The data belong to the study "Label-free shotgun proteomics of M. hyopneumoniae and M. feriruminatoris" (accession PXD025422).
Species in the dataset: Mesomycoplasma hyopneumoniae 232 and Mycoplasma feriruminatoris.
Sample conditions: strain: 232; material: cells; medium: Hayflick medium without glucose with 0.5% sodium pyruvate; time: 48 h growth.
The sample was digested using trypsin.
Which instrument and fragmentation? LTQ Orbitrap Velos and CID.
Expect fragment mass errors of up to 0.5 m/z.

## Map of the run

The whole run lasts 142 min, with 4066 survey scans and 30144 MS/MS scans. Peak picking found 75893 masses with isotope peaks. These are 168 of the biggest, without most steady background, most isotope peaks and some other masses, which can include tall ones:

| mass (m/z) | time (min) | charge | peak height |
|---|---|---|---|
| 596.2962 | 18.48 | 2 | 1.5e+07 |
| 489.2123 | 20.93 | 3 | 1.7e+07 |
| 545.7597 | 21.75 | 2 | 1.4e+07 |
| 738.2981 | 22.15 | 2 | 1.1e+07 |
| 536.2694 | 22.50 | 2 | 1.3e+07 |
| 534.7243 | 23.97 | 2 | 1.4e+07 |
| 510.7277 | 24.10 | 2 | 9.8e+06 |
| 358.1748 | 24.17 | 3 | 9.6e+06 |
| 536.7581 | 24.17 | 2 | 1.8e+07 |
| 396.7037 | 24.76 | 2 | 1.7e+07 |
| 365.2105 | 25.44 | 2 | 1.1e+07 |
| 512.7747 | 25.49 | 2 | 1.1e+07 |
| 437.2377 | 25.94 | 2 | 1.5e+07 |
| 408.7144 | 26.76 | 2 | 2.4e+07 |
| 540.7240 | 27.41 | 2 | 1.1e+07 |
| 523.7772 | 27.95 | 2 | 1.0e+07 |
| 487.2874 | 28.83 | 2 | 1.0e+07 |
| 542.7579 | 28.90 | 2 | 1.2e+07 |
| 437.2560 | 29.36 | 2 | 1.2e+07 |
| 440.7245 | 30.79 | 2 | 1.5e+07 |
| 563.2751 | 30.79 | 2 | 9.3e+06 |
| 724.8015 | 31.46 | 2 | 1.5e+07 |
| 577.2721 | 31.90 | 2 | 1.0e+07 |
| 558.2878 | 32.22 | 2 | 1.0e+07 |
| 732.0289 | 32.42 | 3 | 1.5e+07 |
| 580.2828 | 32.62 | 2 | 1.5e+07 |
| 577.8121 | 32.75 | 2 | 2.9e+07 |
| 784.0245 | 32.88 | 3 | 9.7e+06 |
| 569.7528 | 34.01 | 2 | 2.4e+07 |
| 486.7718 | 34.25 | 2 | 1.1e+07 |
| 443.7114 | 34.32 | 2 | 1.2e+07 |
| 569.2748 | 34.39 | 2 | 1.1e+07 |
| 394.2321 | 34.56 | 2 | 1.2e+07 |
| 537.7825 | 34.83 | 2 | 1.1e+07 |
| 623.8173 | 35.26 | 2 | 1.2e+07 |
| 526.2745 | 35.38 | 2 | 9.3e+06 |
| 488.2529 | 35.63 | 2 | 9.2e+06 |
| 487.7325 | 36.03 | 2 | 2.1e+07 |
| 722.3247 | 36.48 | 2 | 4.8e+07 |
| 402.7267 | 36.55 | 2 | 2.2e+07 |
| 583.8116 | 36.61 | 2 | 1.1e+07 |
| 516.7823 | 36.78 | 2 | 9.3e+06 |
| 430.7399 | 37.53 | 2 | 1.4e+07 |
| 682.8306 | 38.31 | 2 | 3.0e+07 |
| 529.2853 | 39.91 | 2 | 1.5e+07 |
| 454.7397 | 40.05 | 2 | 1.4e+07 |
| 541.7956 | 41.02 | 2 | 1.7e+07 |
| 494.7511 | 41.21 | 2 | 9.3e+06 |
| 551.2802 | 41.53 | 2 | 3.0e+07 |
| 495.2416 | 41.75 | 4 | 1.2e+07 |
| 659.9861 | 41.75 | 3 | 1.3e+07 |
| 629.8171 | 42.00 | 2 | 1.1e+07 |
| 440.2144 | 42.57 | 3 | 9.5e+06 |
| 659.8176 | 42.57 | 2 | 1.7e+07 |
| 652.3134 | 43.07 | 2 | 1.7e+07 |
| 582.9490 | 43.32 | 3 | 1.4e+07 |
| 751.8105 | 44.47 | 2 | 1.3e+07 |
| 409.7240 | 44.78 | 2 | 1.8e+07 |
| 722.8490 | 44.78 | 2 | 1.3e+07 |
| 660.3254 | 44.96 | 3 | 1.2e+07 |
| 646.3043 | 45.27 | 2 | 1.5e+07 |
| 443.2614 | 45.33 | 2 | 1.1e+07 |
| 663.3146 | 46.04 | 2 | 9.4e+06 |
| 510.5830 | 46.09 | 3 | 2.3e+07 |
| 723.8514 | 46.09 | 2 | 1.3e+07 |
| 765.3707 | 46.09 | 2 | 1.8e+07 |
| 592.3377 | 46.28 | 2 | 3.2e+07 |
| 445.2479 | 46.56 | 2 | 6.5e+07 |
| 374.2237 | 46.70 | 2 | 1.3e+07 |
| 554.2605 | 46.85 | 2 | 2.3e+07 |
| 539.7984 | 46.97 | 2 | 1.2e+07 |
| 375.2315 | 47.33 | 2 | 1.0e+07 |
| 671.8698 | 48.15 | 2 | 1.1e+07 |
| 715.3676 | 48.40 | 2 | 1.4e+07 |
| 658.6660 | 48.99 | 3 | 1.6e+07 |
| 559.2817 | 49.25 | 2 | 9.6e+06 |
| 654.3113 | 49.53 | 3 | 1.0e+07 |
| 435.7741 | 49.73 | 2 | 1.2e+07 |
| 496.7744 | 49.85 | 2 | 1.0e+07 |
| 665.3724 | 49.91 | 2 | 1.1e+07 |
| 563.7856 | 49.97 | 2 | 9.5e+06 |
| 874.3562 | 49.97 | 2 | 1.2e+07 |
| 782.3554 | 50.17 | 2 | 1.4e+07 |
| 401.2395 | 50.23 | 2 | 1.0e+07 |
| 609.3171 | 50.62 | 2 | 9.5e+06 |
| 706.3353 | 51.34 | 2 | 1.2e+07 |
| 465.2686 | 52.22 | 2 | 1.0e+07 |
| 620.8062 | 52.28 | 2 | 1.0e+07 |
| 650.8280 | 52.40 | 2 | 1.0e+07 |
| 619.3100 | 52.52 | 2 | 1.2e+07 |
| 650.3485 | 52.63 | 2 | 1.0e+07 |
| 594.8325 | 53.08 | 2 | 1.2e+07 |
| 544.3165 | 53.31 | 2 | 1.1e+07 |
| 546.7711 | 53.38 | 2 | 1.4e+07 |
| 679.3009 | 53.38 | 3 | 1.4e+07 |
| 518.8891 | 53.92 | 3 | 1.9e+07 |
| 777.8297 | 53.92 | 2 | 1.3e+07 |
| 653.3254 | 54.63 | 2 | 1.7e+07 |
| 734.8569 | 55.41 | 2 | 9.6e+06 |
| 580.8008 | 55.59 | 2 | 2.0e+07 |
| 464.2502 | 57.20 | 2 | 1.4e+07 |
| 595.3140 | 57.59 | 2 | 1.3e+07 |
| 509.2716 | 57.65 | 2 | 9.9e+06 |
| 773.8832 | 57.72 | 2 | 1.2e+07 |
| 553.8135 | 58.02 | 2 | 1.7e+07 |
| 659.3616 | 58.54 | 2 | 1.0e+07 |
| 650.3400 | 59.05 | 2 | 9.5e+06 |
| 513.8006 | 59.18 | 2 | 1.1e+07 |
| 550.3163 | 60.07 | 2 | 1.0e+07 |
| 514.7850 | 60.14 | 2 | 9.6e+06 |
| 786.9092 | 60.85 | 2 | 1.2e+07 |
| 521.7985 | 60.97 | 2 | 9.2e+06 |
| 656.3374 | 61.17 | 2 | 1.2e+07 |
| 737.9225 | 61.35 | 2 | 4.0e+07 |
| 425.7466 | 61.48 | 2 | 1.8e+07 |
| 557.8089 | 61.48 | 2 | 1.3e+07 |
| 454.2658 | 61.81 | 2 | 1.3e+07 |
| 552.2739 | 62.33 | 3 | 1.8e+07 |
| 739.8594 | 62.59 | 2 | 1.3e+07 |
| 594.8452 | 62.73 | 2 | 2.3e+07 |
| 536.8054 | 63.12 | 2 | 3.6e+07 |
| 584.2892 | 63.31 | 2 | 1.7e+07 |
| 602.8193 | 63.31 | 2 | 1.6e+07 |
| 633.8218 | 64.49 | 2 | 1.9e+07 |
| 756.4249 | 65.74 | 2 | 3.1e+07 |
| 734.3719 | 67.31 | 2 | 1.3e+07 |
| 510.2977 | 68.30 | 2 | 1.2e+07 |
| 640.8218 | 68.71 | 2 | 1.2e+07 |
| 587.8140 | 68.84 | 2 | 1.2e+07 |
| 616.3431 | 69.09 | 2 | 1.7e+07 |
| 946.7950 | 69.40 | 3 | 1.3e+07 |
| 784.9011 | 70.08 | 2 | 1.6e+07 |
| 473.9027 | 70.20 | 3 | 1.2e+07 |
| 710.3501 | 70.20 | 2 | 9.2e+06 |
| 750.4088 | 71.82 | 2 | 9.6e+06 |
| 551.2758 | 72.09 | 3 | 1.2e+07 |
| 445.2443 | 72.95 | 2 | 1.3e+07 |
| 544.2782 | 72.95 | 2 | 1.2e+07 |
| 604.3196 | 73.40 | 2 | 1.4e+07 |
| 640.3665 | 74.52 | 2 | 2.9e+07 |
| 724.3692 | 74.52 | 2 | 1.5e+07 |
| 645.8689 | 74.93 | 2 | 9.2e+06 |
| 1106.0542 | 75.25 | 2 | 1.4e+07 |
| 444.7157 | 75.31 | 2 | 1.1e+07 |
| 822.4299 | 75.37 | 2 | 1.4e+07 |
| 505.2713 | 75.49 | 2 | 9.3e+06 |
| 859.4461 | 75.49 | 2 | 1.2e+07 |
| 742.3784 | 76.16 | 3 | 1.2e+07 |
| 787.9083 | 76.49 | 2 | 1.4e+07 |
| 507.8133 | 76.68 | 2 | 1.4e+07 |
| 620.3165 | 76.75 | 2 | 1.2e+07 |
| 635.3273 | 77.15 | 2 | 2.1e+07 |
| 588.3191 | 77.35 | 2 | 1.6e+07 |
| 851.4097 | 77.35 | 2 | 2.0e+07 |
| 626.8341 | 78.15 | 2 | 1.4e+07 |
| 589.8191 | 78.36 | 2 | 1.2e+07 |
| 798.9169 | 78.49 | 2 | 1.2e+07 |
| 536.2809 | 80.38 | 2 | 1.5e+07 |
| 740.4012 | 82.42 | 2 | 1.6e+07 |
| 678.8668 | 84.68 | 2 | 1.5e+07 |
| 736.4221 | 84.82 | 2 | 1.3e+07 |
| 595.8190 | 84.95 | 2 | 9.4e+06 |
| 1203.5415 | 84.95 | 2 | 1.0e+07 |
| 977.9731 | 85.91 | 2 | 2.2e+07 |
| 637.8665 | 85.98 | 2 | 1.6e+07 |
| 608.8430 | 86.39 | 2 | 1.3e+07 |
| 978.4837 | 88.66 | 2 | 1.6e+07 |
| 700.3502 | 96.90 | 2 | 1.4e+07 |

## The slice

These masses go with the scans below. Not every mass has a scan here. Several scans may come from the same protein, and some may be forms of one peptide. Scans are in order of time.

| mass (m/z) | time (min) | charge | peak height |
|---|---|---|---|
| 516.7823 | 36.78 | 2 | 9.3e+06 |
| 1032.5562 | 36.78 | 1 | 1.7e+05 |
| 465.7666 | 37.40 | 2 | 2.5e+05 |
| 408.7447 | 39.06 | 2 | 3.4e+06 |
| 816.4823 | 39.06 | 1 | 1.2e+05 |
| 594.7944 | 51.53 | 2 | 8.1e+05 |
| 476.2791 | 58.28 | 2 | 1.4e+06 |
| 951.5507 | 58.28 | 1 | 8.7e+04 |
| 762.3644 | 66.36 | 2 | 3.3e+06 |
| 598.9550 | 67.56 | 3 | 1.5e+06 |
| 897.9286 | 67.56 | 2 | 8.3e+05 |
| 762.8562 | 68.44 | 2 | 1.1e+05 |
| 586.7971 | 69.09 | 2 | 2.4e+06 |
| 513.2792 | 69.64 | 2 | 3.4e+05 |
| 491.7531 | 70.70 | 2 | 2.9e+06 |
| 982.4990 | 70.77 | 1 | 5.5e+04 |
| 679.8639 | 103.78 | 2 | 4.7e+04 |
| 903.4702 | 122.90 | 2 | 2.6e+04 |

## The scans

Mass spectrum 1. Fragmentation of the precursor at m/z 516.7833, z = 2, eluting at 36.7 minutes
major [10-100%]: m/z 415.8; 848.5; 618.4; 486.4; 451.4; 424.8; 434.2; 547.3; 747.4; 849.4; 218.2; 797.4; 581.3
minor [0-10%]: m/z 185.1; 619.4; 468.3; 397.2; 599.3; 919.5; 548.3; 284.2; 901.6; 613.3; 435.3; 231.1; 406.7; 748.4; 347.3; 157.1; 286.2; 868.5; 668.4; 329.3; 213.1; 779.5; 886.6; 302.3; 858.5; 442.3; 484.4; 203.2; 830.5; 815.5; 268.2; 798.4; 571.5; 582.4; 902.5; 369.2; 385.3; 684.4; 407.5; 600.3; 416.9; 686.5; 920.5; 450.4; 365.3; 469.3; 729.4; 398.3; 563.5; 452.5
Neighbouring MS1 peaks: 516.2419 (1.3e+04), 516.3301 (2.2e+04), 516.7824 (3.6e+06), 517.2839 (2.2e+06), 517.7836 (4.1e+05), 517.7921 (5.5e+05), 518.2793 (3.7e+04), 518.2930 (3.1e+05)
Best match: LATEAISEAK
How sure: 99%
Annotation: 218.2 y2; 347.3 y3; 434.2 y4; 547.3 y5; 618.4 y6; 747.4 y7; 848.5 y8; 424.8 y8++; 919.5 y9; 185.1 b2; 286.2 b3; 486.4 b5; 599.3 b6; 886.6 b9; 329.3 y3-H2O; 415.8 y8-H2O++; 901.6 y9-H2O; 451.4 y9-H2O++; 397.2 b4-H2O; 468.3 b5-H2O; 581.3 b6-H2O; 668.4 b7-H2O; 797.4 b8-H2O; 868.5 b9-H2O; 157.1 a2; 398.3 b4-H2O isotope; 435.3 y4 isotope; 469.3 b5-H2O isotope; 548.3 y5 isotope; 582.4 b6-H2O isotope; 619.4 y6 isotope; 748.4 y7 isotope; 798.4 b8-H2O isotope; 849.4 y8 isotope; 920.5 y9 isotope

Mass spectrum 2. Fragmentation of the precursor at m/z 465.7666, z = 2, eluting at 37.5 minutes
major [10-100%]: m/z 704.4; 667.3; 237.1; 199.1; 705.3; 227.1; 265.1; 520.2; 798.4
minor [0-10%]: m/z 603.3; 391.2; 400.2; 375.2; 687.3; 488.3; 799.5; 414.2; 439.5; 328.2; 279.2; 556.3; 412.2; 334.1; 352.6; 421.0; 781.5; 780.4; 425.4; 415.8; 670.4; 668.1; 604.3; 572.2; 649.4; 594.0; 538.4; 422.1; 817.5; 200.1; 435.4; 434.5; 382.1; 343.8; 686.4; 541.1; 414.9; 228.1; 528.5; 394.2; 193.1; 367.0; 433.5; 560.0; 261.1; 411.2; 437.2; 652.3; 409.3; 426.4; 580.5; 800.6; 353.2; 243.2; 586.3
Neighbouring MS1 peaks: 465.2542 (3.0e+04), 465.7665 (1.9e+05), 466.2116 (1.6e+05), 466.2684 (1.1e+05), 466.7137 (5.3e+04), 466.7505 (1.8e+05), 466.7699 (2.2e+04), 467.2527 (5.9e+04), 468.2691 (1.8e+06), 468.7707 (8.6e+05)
Best match: LITDINKN
How sure: 99%
Annotation: 375.2 y3; 488.3 y4; 603.3 y5; 704.4 y6; 352.6 y6++; 817.5 y7; 227.1 b2; 328.2 b3; 556.3 b5; 670.4 b6; 798.4 b7; 687.3 y6-NH3; 538.4 b5-H2O; 780.4 b7-H2O; 199.1 a2; 604.3 y5 isotope; 705.3 y6 isotope; 799.5 b7 isotope

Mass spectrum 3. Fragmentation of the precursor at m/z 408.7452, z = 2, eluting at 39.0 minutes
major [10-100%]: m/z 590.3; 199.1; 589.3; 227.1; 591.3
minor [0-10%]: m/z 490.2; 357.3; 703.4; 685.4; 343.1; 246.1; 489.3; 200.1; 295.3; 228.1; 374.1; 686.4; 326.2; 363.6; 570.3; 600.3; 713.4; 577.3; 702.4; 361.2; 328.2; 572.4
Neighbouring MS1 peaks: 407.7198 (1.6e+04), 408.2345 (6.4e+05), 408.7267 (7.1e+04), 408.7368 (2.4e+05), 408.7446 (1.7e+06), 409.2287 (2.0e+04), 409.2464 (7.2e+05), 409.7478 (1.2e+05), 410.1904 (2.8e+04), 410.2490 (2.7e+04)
Compared with scan 2, the neutral mass is about 114.04 Da lighter. The peaks in common include that scan's b2. Moved by the same mass: that scan's y5 to 489.3 (y4 here), y6 to 590.3 (y5 here), y7 to 703.4 (y6 here).
Best match: LITDINK
How sure: 98%
Annotation: 489.3 y4; 590.3 y5; 703.4 y6; 227.1 b2; 357.3 y3-NH3; 685.4 y6-H2O; 199.1 a2; 591.3 y5 isotope

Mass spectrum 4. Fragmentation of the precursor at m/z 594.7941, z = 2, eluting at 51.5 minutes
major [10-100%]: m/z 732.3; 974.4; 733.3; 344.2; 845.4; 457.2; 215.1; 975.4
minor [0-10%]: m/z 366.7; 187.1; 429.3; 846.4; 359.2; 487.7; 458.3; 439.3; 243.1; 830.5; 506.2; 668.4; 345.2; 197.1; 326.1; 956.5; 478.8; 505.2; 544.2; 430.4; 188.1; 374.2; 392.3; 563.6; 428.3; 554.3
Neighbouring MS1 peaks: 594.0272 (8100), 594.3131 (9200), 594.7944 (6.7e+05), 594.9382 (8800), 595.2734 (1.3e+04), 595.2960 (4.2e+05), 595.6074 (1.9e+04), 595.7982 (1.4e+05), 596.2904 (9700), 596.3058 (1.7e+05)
Best match: TLEIPEM[+15.9949]PDK
How sure: 99%
Annotation: 359.2 y3; 506.2 y4; 732.3 y6; 366.7 y6++; 845.4 y7; 974.4 y8; 487.7 y8++; 215.1 b2; 344.2 b3; 457.2 b4; 554.3 b5; 830.5 b7; 956.5 y8-H2O; 197.1 b2-H2O; 439.3 b4-H2O; 187.1 a2; 429.3 a4; 458.3 b4 isotope; 733.3 y6 isotope; 846.4 y7 isotope; 975.4 y8 isotope

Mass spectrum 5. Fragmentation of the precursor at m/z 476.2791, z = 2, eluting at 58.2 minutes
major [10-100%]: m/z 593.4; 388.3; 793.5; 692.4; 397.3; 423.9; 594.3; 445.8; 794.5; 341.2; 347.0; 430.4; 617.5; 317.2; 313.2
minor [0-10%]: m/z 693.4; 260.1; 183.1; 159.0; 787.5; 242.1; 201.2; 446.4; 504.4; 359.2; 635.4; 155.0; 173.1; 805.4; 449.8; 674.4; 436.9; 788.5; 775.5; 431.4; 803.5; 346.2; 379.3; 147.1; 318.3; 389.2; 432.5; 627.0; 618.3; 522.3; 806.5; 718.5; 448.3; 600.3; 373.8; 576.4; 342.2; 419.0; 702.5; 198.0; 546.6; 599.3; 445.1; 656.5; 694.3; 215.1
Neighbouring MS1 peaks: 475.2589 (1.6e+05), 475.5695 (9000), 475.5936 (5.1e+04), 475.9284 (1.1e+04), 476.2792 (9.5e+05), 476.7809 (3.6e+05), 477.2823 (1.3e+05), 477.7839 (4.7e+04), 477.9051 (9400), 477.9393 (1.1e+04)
Best match: SATVYLGIK
How sure: 99%
Annotation: 147.1 y1; 317.2 y3; 430.4 y4; 593.4 y5; 692.4 y6; 347.0 y6++; 793.5 y7; 397.3 y7++; 159.0 b2; 260.1 b3; 359.2 b4; 635.4 b6; 805.4 b8; 775.5 y7-H2O; 388.3 y7-H2O++; 423.9 y8-H2O++; 242.1 b3-H2O; 341.2 b4-H2O; 504.4 b5-H2O; 787.5 b8-H2O; 431.4 y4 isotope; 594.3 y5 isotope; 693.4 y6 isotope; 788.5 b8-H2O isotope; 794.5 y7 isotope; 806.5 b8 isotope

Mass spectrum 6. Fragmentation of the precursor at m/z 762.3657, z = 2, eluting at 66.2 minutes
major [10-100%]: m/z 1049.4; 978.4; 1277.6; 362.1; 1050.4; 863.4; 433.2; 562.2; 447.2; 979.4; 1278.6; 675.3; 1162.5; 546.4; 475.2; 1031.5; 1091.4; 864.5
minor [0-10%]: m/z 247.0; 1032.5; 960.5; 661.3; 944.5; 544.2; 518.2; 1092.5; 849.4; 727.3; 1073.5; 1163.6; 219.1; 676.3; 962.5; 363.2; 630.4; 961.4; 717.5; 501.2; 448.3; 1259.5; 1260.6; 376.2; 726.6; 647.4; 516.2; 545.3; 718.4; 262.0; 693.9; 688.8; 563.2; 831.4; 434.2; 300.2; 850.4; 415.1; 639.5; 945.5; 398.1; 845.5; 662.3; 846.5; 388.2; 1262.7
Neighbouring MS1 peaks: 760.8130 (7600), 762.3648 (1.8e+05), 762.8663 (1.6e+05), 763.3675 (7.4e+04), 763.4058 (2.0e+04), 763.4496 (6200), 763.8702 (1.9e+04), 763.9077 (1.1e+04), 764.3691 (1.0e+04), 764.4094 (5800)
Best match: FVDIADTSLEGNDK
How sure: 99%
Annotation: 262.0 y2; 376.2 y3; 433.2 y4; 562.2 y5; 675.3 y6; 863.4 y8; 978.4 y9; 1049.4 y10; 1162.5 y11; 1277.6 y12; 639.5 y12++; 688.8 y13++; 247.0 b2; 362.1 b3; 475.2 b4; 546.4 b5; 661.3 b6; 849.4 b8; 962.5 b9; 1091.4 b10; 1262.7 b12; 415.1 y4-H2O; 544.2 y5-H2O; 845.5 y8-H2O; 960.5 y9-H2O; 1031.5 y10-H2O; 1259.5 y12-H2O; 831.4 b8-H2O; 944.5 b9-H2O; 1073.5 b10-H2O; 219.1 a2; 447.2 a4; 518.2 a5; 363.2 b3 isotope; 434.2 y4 isotope; 563.2 y5 isotope; 662.3 b6 isotope; 676.3 y6 isotope; 850.4 b8 isotope; 864.5 y8 isotope; 945.5 b9-H2O isotope; 979.4 y9 isotope; 1032.5 y10-H2O isotope; 1050.4 y10 isotope; 1092.5 b10 isotope; 1163.6 y11 isotope; 1278.6 y12 isotope

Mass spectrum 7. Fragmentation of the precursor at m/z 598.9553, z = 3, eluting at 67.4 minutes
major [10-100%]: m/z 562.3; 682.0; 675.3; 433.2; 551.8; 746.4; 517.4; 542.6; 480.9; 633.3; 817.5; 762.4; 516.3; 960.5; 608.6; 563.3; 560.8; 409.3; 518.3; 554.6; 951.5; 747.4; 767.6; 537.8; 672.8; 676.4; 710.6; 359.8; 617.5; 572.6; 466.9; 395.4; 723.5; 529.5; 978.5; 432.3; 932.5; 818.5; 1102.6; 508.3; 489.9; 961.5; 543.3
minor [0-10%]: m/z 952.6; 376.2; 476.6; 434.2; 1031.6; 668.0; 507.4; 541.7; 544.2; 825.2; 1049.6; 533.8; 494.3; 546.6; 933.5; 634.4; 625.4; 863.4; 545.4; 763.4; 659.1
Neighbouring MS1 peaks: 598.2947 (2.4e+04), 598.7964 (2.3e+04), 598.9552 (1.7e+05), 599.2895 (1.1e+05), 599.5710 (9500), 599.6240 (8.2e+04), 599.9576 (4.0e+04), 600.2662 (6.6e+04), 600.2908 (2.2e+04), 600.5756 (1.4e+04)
Against scan 6, the neutral mass is about 271.13 Da heavier. The peaks in common include that scan's y3, y4, y5, y6, y8, y9 and y10. Shifted by that mass: scan 6's b3 to 633.3 (b5 here), b4 to 746.4 (b6 here), b5 to 817.5 (b7 here), b6 to 932.5 (b8 here).
Best match: DRFVDIADTSLEGNDK
How sure: 99%
Annotation: 376.2 y3; 433.2 y4; 562.3 y5; 675.3 y6; 762.4 y7; 863.4 y8; 432.3 y8++; 978.5 y9; 489.9 y9++; 1049.6 y10; 633.3 b5; 746.4 b6; 817.5 b7; 409.3 b7++; 932.5 b8; 466.9 b8++; 517.4 b9++; 617.5 b11++; 682.0 b12++; 710.6 b13++; 767.6 b14++; 825.2 b15++; 960.5 y9-H2O; 508.3 b9-H2O++; 551.8 b10-H2O++; 672.8 b12-H2O++; 560.8 b10++ or y15+++; 434.2 y4 isotope; 563.3 y5 isotope; 634.4 b5 isotope; 676.4 y6 isotope; 747.4 b6 isotope; 763.4 y7 isotope; 818.5 b7 isotope; 933.5 b8 isotope; 961.5 y9-H2O isotope

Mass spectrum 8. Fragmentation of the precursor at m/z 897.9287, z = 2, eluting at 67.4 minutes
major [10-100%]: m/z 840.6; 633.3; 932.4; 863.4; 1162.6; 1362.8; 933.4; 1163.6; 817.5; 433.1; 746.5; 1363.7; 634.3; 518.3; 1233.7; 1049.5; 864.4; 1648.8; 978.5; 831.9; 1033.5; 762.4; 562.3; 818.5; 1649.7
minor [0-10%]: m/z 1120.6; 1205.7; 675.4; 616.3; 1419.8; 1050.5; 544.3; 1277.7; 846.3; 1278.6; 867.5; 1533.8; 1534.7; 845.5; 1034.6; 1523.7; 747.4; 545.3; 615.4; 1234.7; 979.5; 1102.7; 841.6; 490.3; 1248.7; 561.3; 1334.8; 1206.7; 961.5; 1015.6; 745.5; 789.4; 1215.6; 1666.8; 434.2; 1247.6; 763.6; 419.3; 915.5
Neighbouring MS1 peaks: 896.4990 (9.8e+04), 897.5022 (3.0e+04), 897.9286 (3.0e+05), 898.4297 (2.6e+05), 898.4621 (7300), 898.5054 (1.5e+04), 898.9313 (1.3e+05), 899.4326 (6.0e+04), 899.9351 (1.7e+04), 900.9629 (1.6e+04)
Same neutral mass as scan 7, at another charge and at about the same time. The peaks in common include scan 7's b8, y4, y5, y6, y7, y8, y9 and y10.
Best match: DRFVDIADTSLEGNDK
How sure: 99%
Annotation: 433.1 y4; 562.3 y5; 675.4 y6; 762.4 y7; 863.4 y8; 978.5 y9; 1049.5 y10; 1162.6 y11; 1277.7 y12; 1523.7 y14; 840.6 y15++; 419.3 b3; 518.3 b4; 633.3 b5; 746.5 b6; 817.5 b7; 932.4 b8; 1033.5 b9; 1120.6 b10; 1233.7 b11; 1362.8 b12; 1419.8 b13; 1533.8 b14; 1648.8 b15; 544.3 y5-H2O; 745.5 y7-NH3; 845.5 y8-H2O; 846.3 y8-NH3; 961.5 y9-NH3; 615.4 b5-H2O; 616.3 b5-NH3; 915.5 b8-NH3; 1015.6 b9-H2O; 1102.7 b10-H2O; 1215.6 b11-H2O; 490.3 a4; 789.4 a7; 1205.7 a11; 1334.8 a12; 434.2 y4 isotope; 634.3 b5 isotope; 747.4 b6 isotope; 818.5 b7 isotope; 864.4 y8 isotope; 933.4 b8 isotope; 979.5 y9 isotope; 1034.6 b9 isotope; 1050.5 y10 isotope; 1163.6 y11 isotope; 1234.7 b11 isotope; 1278.6 y12 isotope; 1363.7 b12 isotope; 1534.7 b14 isotope; 1649.7 b15 isotope

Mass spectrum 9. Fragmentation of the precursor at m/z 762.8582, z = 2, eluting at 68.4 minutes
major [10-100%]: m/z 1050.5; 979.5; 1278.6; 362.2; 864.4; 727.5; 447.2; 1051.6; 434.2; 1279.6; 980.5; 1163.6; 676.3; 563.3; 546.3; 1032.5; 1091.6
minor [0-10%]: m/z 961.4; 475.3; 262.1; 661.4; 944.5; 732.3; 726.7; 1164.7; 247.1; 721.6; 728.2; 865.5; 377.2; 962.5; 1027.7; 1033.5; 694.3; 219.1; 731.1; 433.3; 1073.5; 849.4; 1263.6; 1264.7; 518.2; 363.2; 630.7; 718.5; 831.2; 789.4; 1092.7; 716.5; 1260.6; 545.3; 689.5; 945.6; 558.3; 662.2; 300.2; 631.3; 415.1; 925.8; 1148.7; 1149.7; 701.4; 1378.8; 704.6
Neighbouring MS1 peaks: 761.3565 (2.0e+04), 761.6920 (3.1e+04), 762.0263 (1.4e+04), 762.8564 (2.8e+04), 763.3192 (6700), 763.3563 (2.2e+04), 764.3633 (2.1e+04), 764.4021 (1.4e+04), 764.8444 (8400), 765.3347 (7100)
Against scan 6, the neutral mass is about 0.99 Da heavier. Shared peaks include that scan's b2, b3, b4, b5, b6, b8, b10 and y2.
Best match: FVDIADTSLEGN[+0.9840]DK
How sure: 99%
Annotation: 262.1 y2; 377.2 y3; 434.2 y4; 563.3 y5; 676.3 y6; 864.4 y8; 979.5 y9; 1050.5 y10; 1163.6 y11; 1278.6 y12; 689.5 y13++; 247.1 b2; 362.2 b3; 475.3 b4; 546.3 b5; 661.4 b6; 849.4 b8; 1091.6 b10; 1148.7 b11; 1263.6 b12; 545.3 y5-H2O; 961.4 y9-H2O; 1032.5 y10-H2O; 1260.6 y12-H2O; 944.5 b9-H2O; 1073.5 b10-H2O; 447.2 a4; 363.2 b3 isotope; 662.2 b6 isotope; 865.5 y8 isotope; 945.6 b9-H2O isotope; 980.5 y9 isotope; 1051.6 y10 isotope; 1092.7 b10 isotope; 1164.7 y11 isotope; 1264.7 b12 isotope; 1279.6 y12 isotope

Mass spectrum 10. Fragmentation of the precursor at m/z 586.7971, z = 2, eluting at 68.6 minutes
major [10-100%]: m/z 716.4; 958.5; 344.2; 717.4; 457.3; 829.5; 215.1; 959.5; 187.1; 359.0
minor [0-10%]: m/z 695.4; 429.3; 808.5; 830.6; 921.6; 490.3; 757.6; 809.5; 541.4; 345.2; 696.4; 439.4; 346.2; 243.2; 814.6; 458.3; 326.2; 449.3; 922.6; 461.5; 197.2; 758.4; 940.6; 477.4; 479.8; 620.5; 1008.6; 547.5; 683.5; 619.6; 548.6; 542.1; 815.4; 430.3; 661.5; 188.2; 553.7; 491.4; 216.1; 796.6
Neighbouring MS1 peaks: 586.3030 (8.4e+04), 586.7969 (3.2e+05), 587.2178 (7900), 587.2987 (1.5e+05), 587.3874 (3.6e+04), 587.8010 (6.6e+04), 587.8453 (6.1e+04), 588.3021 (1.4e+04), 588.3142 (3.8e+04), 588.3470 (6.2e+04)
Against scan 4, the neutral mass is about 15.99 Da lighter. Recurring here: scan 4's b2, b3 and b4. Moved by the same mass: that scan's b7 to 814.6, y4 to 490.3, y6 to 716.4, y7 to 829.5, y8 to 958.5.
Best match: TLEIPEMPDK
How sure: 99%
Annotation: 490.3 y4; 716.4 y6; 829.5 y7; 958.5 y8; 215.1 b2; 344.2 b3; 457.3 b4; 814.6 b7; 326.2 b3-H2O; 439.4 b4-H2O; 187.1 a2; 429.3 a4; 359.0 y6++ or y3; 458.3 b4 isotope; 491.4 y4 isotope; 717.4 y6 isotope; 815.4 b7 isotope; 830.6 y7 isotope; 959.5 y8 isotope

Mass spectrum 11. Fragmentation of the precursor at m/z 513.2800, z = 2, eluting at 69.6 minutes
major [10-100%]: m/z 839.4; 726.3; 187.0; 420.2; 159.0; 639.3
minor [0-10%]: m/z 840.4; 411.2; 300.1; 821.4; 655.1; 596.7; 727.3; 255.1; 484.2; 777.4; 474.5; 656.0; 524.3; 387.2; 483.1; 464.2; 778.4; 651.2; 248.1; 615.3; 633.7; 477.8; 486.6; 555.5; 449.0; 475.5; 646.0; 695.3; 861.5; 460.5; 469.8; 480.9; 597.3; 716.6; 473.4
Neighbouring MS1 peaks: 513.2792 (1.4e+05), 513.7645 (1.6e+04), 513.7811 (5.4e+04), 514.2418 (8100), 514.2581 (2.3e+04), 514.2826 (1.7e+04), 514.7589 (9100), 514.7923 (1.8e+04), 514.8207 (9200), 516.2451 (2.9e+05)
Best match: SVLSDLYTK
How sure: 99%
Annotation: 411.2 y3; 639.3 y5; 726.3 y6; 839.4 y7; 420.2 y7++; 187.0 b2; 300.1 b3; 821.4 y7-H2O; 159.0 a2; 727.3 y6 isotope; 840.4 y7 isotope

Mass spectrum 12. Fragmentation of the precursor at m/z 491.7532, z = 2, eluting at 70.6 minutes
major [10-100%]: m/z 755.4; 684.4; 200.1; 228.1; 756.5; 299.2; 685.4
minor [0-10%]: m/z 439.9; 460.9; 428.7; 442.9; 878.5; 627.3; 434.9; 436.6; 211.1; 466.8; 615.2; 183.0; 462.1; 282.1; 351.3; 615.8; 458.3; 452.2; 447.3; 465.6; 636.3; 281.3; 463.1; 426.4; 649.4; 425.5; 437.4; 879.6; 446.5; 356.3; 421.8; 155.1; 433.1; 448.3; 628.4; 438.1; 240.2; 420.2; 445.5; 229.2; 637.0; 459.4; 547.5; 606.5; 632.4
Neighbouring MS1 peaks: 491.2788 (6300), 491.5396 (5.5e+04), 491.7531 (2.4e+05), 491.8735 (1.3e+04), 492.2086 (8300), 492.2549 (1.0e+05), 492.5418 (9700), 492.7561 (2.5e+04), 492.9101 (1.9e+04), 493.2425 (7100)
Best match: NLAGFEFGK
How sure: 99%
Annotation: 351.3 y3; 627.3 y5; 684.4 y6; 755.4 y7; 434.9 y8++; 228.1 b2; 299.2 b3; 211.1 b2-NH3; 282.1 b3-NH3; 200.1 a2; 628.4 y5 isotope; 685.4 y6 isotope; 756.5 y7 isotope

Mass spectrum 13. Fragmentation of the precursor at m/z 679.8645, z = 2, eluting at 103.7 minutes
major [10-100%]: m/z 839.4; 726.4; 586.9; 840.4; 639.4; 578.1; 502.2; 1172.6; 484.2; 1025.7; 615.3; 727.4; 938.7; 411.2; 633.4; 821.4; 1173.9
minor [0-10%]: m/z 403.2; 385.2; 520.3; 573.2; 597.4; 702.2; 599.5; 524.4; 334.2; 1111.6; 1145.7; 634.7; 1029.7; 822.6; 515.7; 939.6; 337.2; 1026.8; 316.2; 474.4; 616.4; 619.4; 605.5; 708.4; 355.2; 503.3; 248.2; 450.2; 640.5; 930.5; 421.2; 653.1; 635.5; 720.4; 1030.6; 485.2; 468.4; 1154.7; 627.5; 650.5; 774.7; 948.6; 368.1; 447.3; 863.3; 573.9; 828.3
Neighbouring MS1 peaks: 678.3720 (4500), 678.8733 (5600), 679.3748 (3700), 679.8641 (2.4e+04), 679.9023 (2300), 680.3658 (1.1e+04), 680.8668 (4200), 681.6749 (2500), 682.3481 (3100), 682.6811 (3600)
Compared with scan 11, the neutral mass is about 333.17 Da heavier. Recurring here: that scan's y3, y5, y6 and y7. Shifted by that mass, divided by the ion's charge: scan 11's b2 to 520.3 (b5 here), b3 to 633.4 (b6 here), y7++ to 586.9 (y10++ here).
Best match: SVFSVLSDLYTK
How sure: 99%
Annotation: 248.2 y2; 411.2 y3; 524.4 y4; 639.4 y5; 726.4 y6; 839.4 y7; 938.7 y8; 1025.7 y9; 1172.6 y10; 586.9 y10++; 334.2 b3; 421.2 b4; 520.3 b5; 633.4 b6; 720.4 b7; 948.6 b9; 1111.6 b10; 708.4 y6-H2O; 821.4 y7-H2O; 1154.7 y10-H2O; 316.2 b3-H2O; 403.2 b4-H2O; 502.2 b5-H2O; 615.3 b6-H2O; 930.5 b9-H2O; 503.3 b5-H2O isotope; 616.4 b6-H2O isotope; 640.5 y5 isotope; 727.4 y6 isotope; 822.6 y7-H2O isotope; 840.4 y7 isotope; 939.6 y8 isotope; 1026.8 y9 isotope

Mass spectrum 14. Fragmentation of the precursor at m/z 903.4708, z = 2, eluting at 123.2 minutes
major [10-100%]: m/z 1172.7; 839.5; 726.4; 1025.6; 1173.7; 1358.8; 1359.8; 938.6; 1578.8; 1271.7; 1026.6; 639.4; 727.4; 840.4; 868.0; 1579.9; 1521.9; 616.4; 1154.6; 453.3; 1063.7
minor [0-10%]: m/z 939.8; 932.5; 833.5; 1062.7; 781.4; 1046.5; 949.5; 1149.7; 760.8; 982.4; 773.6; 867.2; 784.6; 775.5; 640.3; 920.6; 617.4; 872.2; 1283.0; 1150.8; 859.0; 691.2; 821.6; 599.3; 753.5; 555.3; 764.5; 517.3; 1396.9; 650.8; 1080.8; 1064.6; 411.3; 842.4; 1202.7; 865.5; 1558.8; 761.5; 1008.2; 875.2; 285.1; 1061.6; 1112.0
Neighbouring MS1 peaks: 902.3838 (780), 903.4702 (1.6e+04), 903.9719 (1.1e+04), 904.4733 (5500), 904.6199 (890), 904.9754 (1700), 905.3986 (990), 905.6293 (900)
Against scan 13, this peptide measures about 447.21 Da heavier. Recurring here: scan 13's y3, y5, y6, y7, y8, y9 and y10. Shifted by that mass: scan 13's b3 to 781.4 (b7 here), b10 to 1558.8 (b14 here).
Best match: NLGYSVFSVLSDLYTK
How sure: 99%
Annotation: 411.3 y3; 639.4 y5; 726.4 y6; 839.5 y7; 938.6 y8; 1025.6 y9; 1172.7 y10; 1271.7 y11; 1358.8 y12; 1521.9 y13; 761.5 y13++; 1578.8 y14; 285.1 b3; 781.4 b7; 1558.8 b14; 821.6 y7-H2O; 920.6 y8-H2O; 1154.6 y10-H2O; 517.3 b5-H2O; 616.4 b6-H2O; 764.5 b7-NH3; 949.5 b9-H2O; 1062.7 b10-H2O; 1063.7 b10-NH3; 1149.7 b11-H2O; 753.5 a7; 640.3 y5 isotope; 727.4 y6 isotope; 840.4 y7 isotope; 939.8 y8 isotope; 1026.6 y9 isotope; 1064.6 b10-NH3 isotope; 1173.7 y10 isotope; 1359.8 y12 isotope; 1579.9 y14 isotope

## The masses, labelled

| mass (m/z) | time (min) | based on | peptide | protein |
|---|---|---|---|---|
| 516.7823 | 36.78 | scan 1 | LATEAISEAK | mhp623 |
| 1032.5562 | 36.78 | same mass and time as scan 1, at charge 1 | LATEAISEAK | mhp623 |
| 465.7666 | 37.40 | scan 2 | LITDINKN | mhp623 |
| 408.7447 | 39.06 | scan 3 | LITDINK | mhp623 |
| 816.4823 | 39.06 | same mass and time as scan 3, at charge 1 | LITDINK | mhp623 |
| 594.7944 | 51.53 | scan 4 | TLEIPEM[+15.9949]PDK | mhp623 |
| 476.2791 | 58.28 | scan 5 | SATVYLGIK | mhp623 |
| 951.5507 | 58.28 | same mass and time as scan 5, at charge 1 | SATVYLGIK | mhp623 |
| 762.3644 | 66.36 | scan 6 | FVDIADTSLEGNDK | mhp623 |
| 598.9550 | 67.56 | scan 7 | DRFVDIADTSLEGNDK | mhp623 |
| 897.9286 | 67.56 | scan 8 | DRFVDIADTSLEGNDK | mhp623 |
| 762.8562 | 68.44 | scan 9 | FVDIADTSLEGN[+0.9840]DK | mhp623 |
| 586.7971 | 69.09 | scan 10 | TLEIPEMPDK | mhp623 |
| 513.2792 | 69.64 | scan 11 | SVLSDLYTK | mhp623 |
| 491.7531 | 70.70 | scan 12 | NLAGFEFGK | mhp623 |
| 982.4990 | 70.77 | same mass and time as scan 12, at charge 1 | NLAGFEFGK | mhp623 |
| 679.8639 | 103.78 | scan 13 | SVFSVLSDLYTK | mhp623 |
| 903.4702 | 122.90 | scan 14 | NLGYSVFSVLSDLYTK | mhp623 |

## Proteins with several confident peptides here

- Scans 1, 2, 3, 4, 5, 6, 7, 8, 9, 10, 11, 12, 13 and 14: 11 peptides of ABC transporter substrate-binding protein PnrA-like domain-containing protein (mhp623, Q5ZZT4, Mesomycoplasma hyopneumoniae). These scans cover residues 339-354, 360-368, 370-394, 396-405, 423-432 and 444-451 of its 451 residues.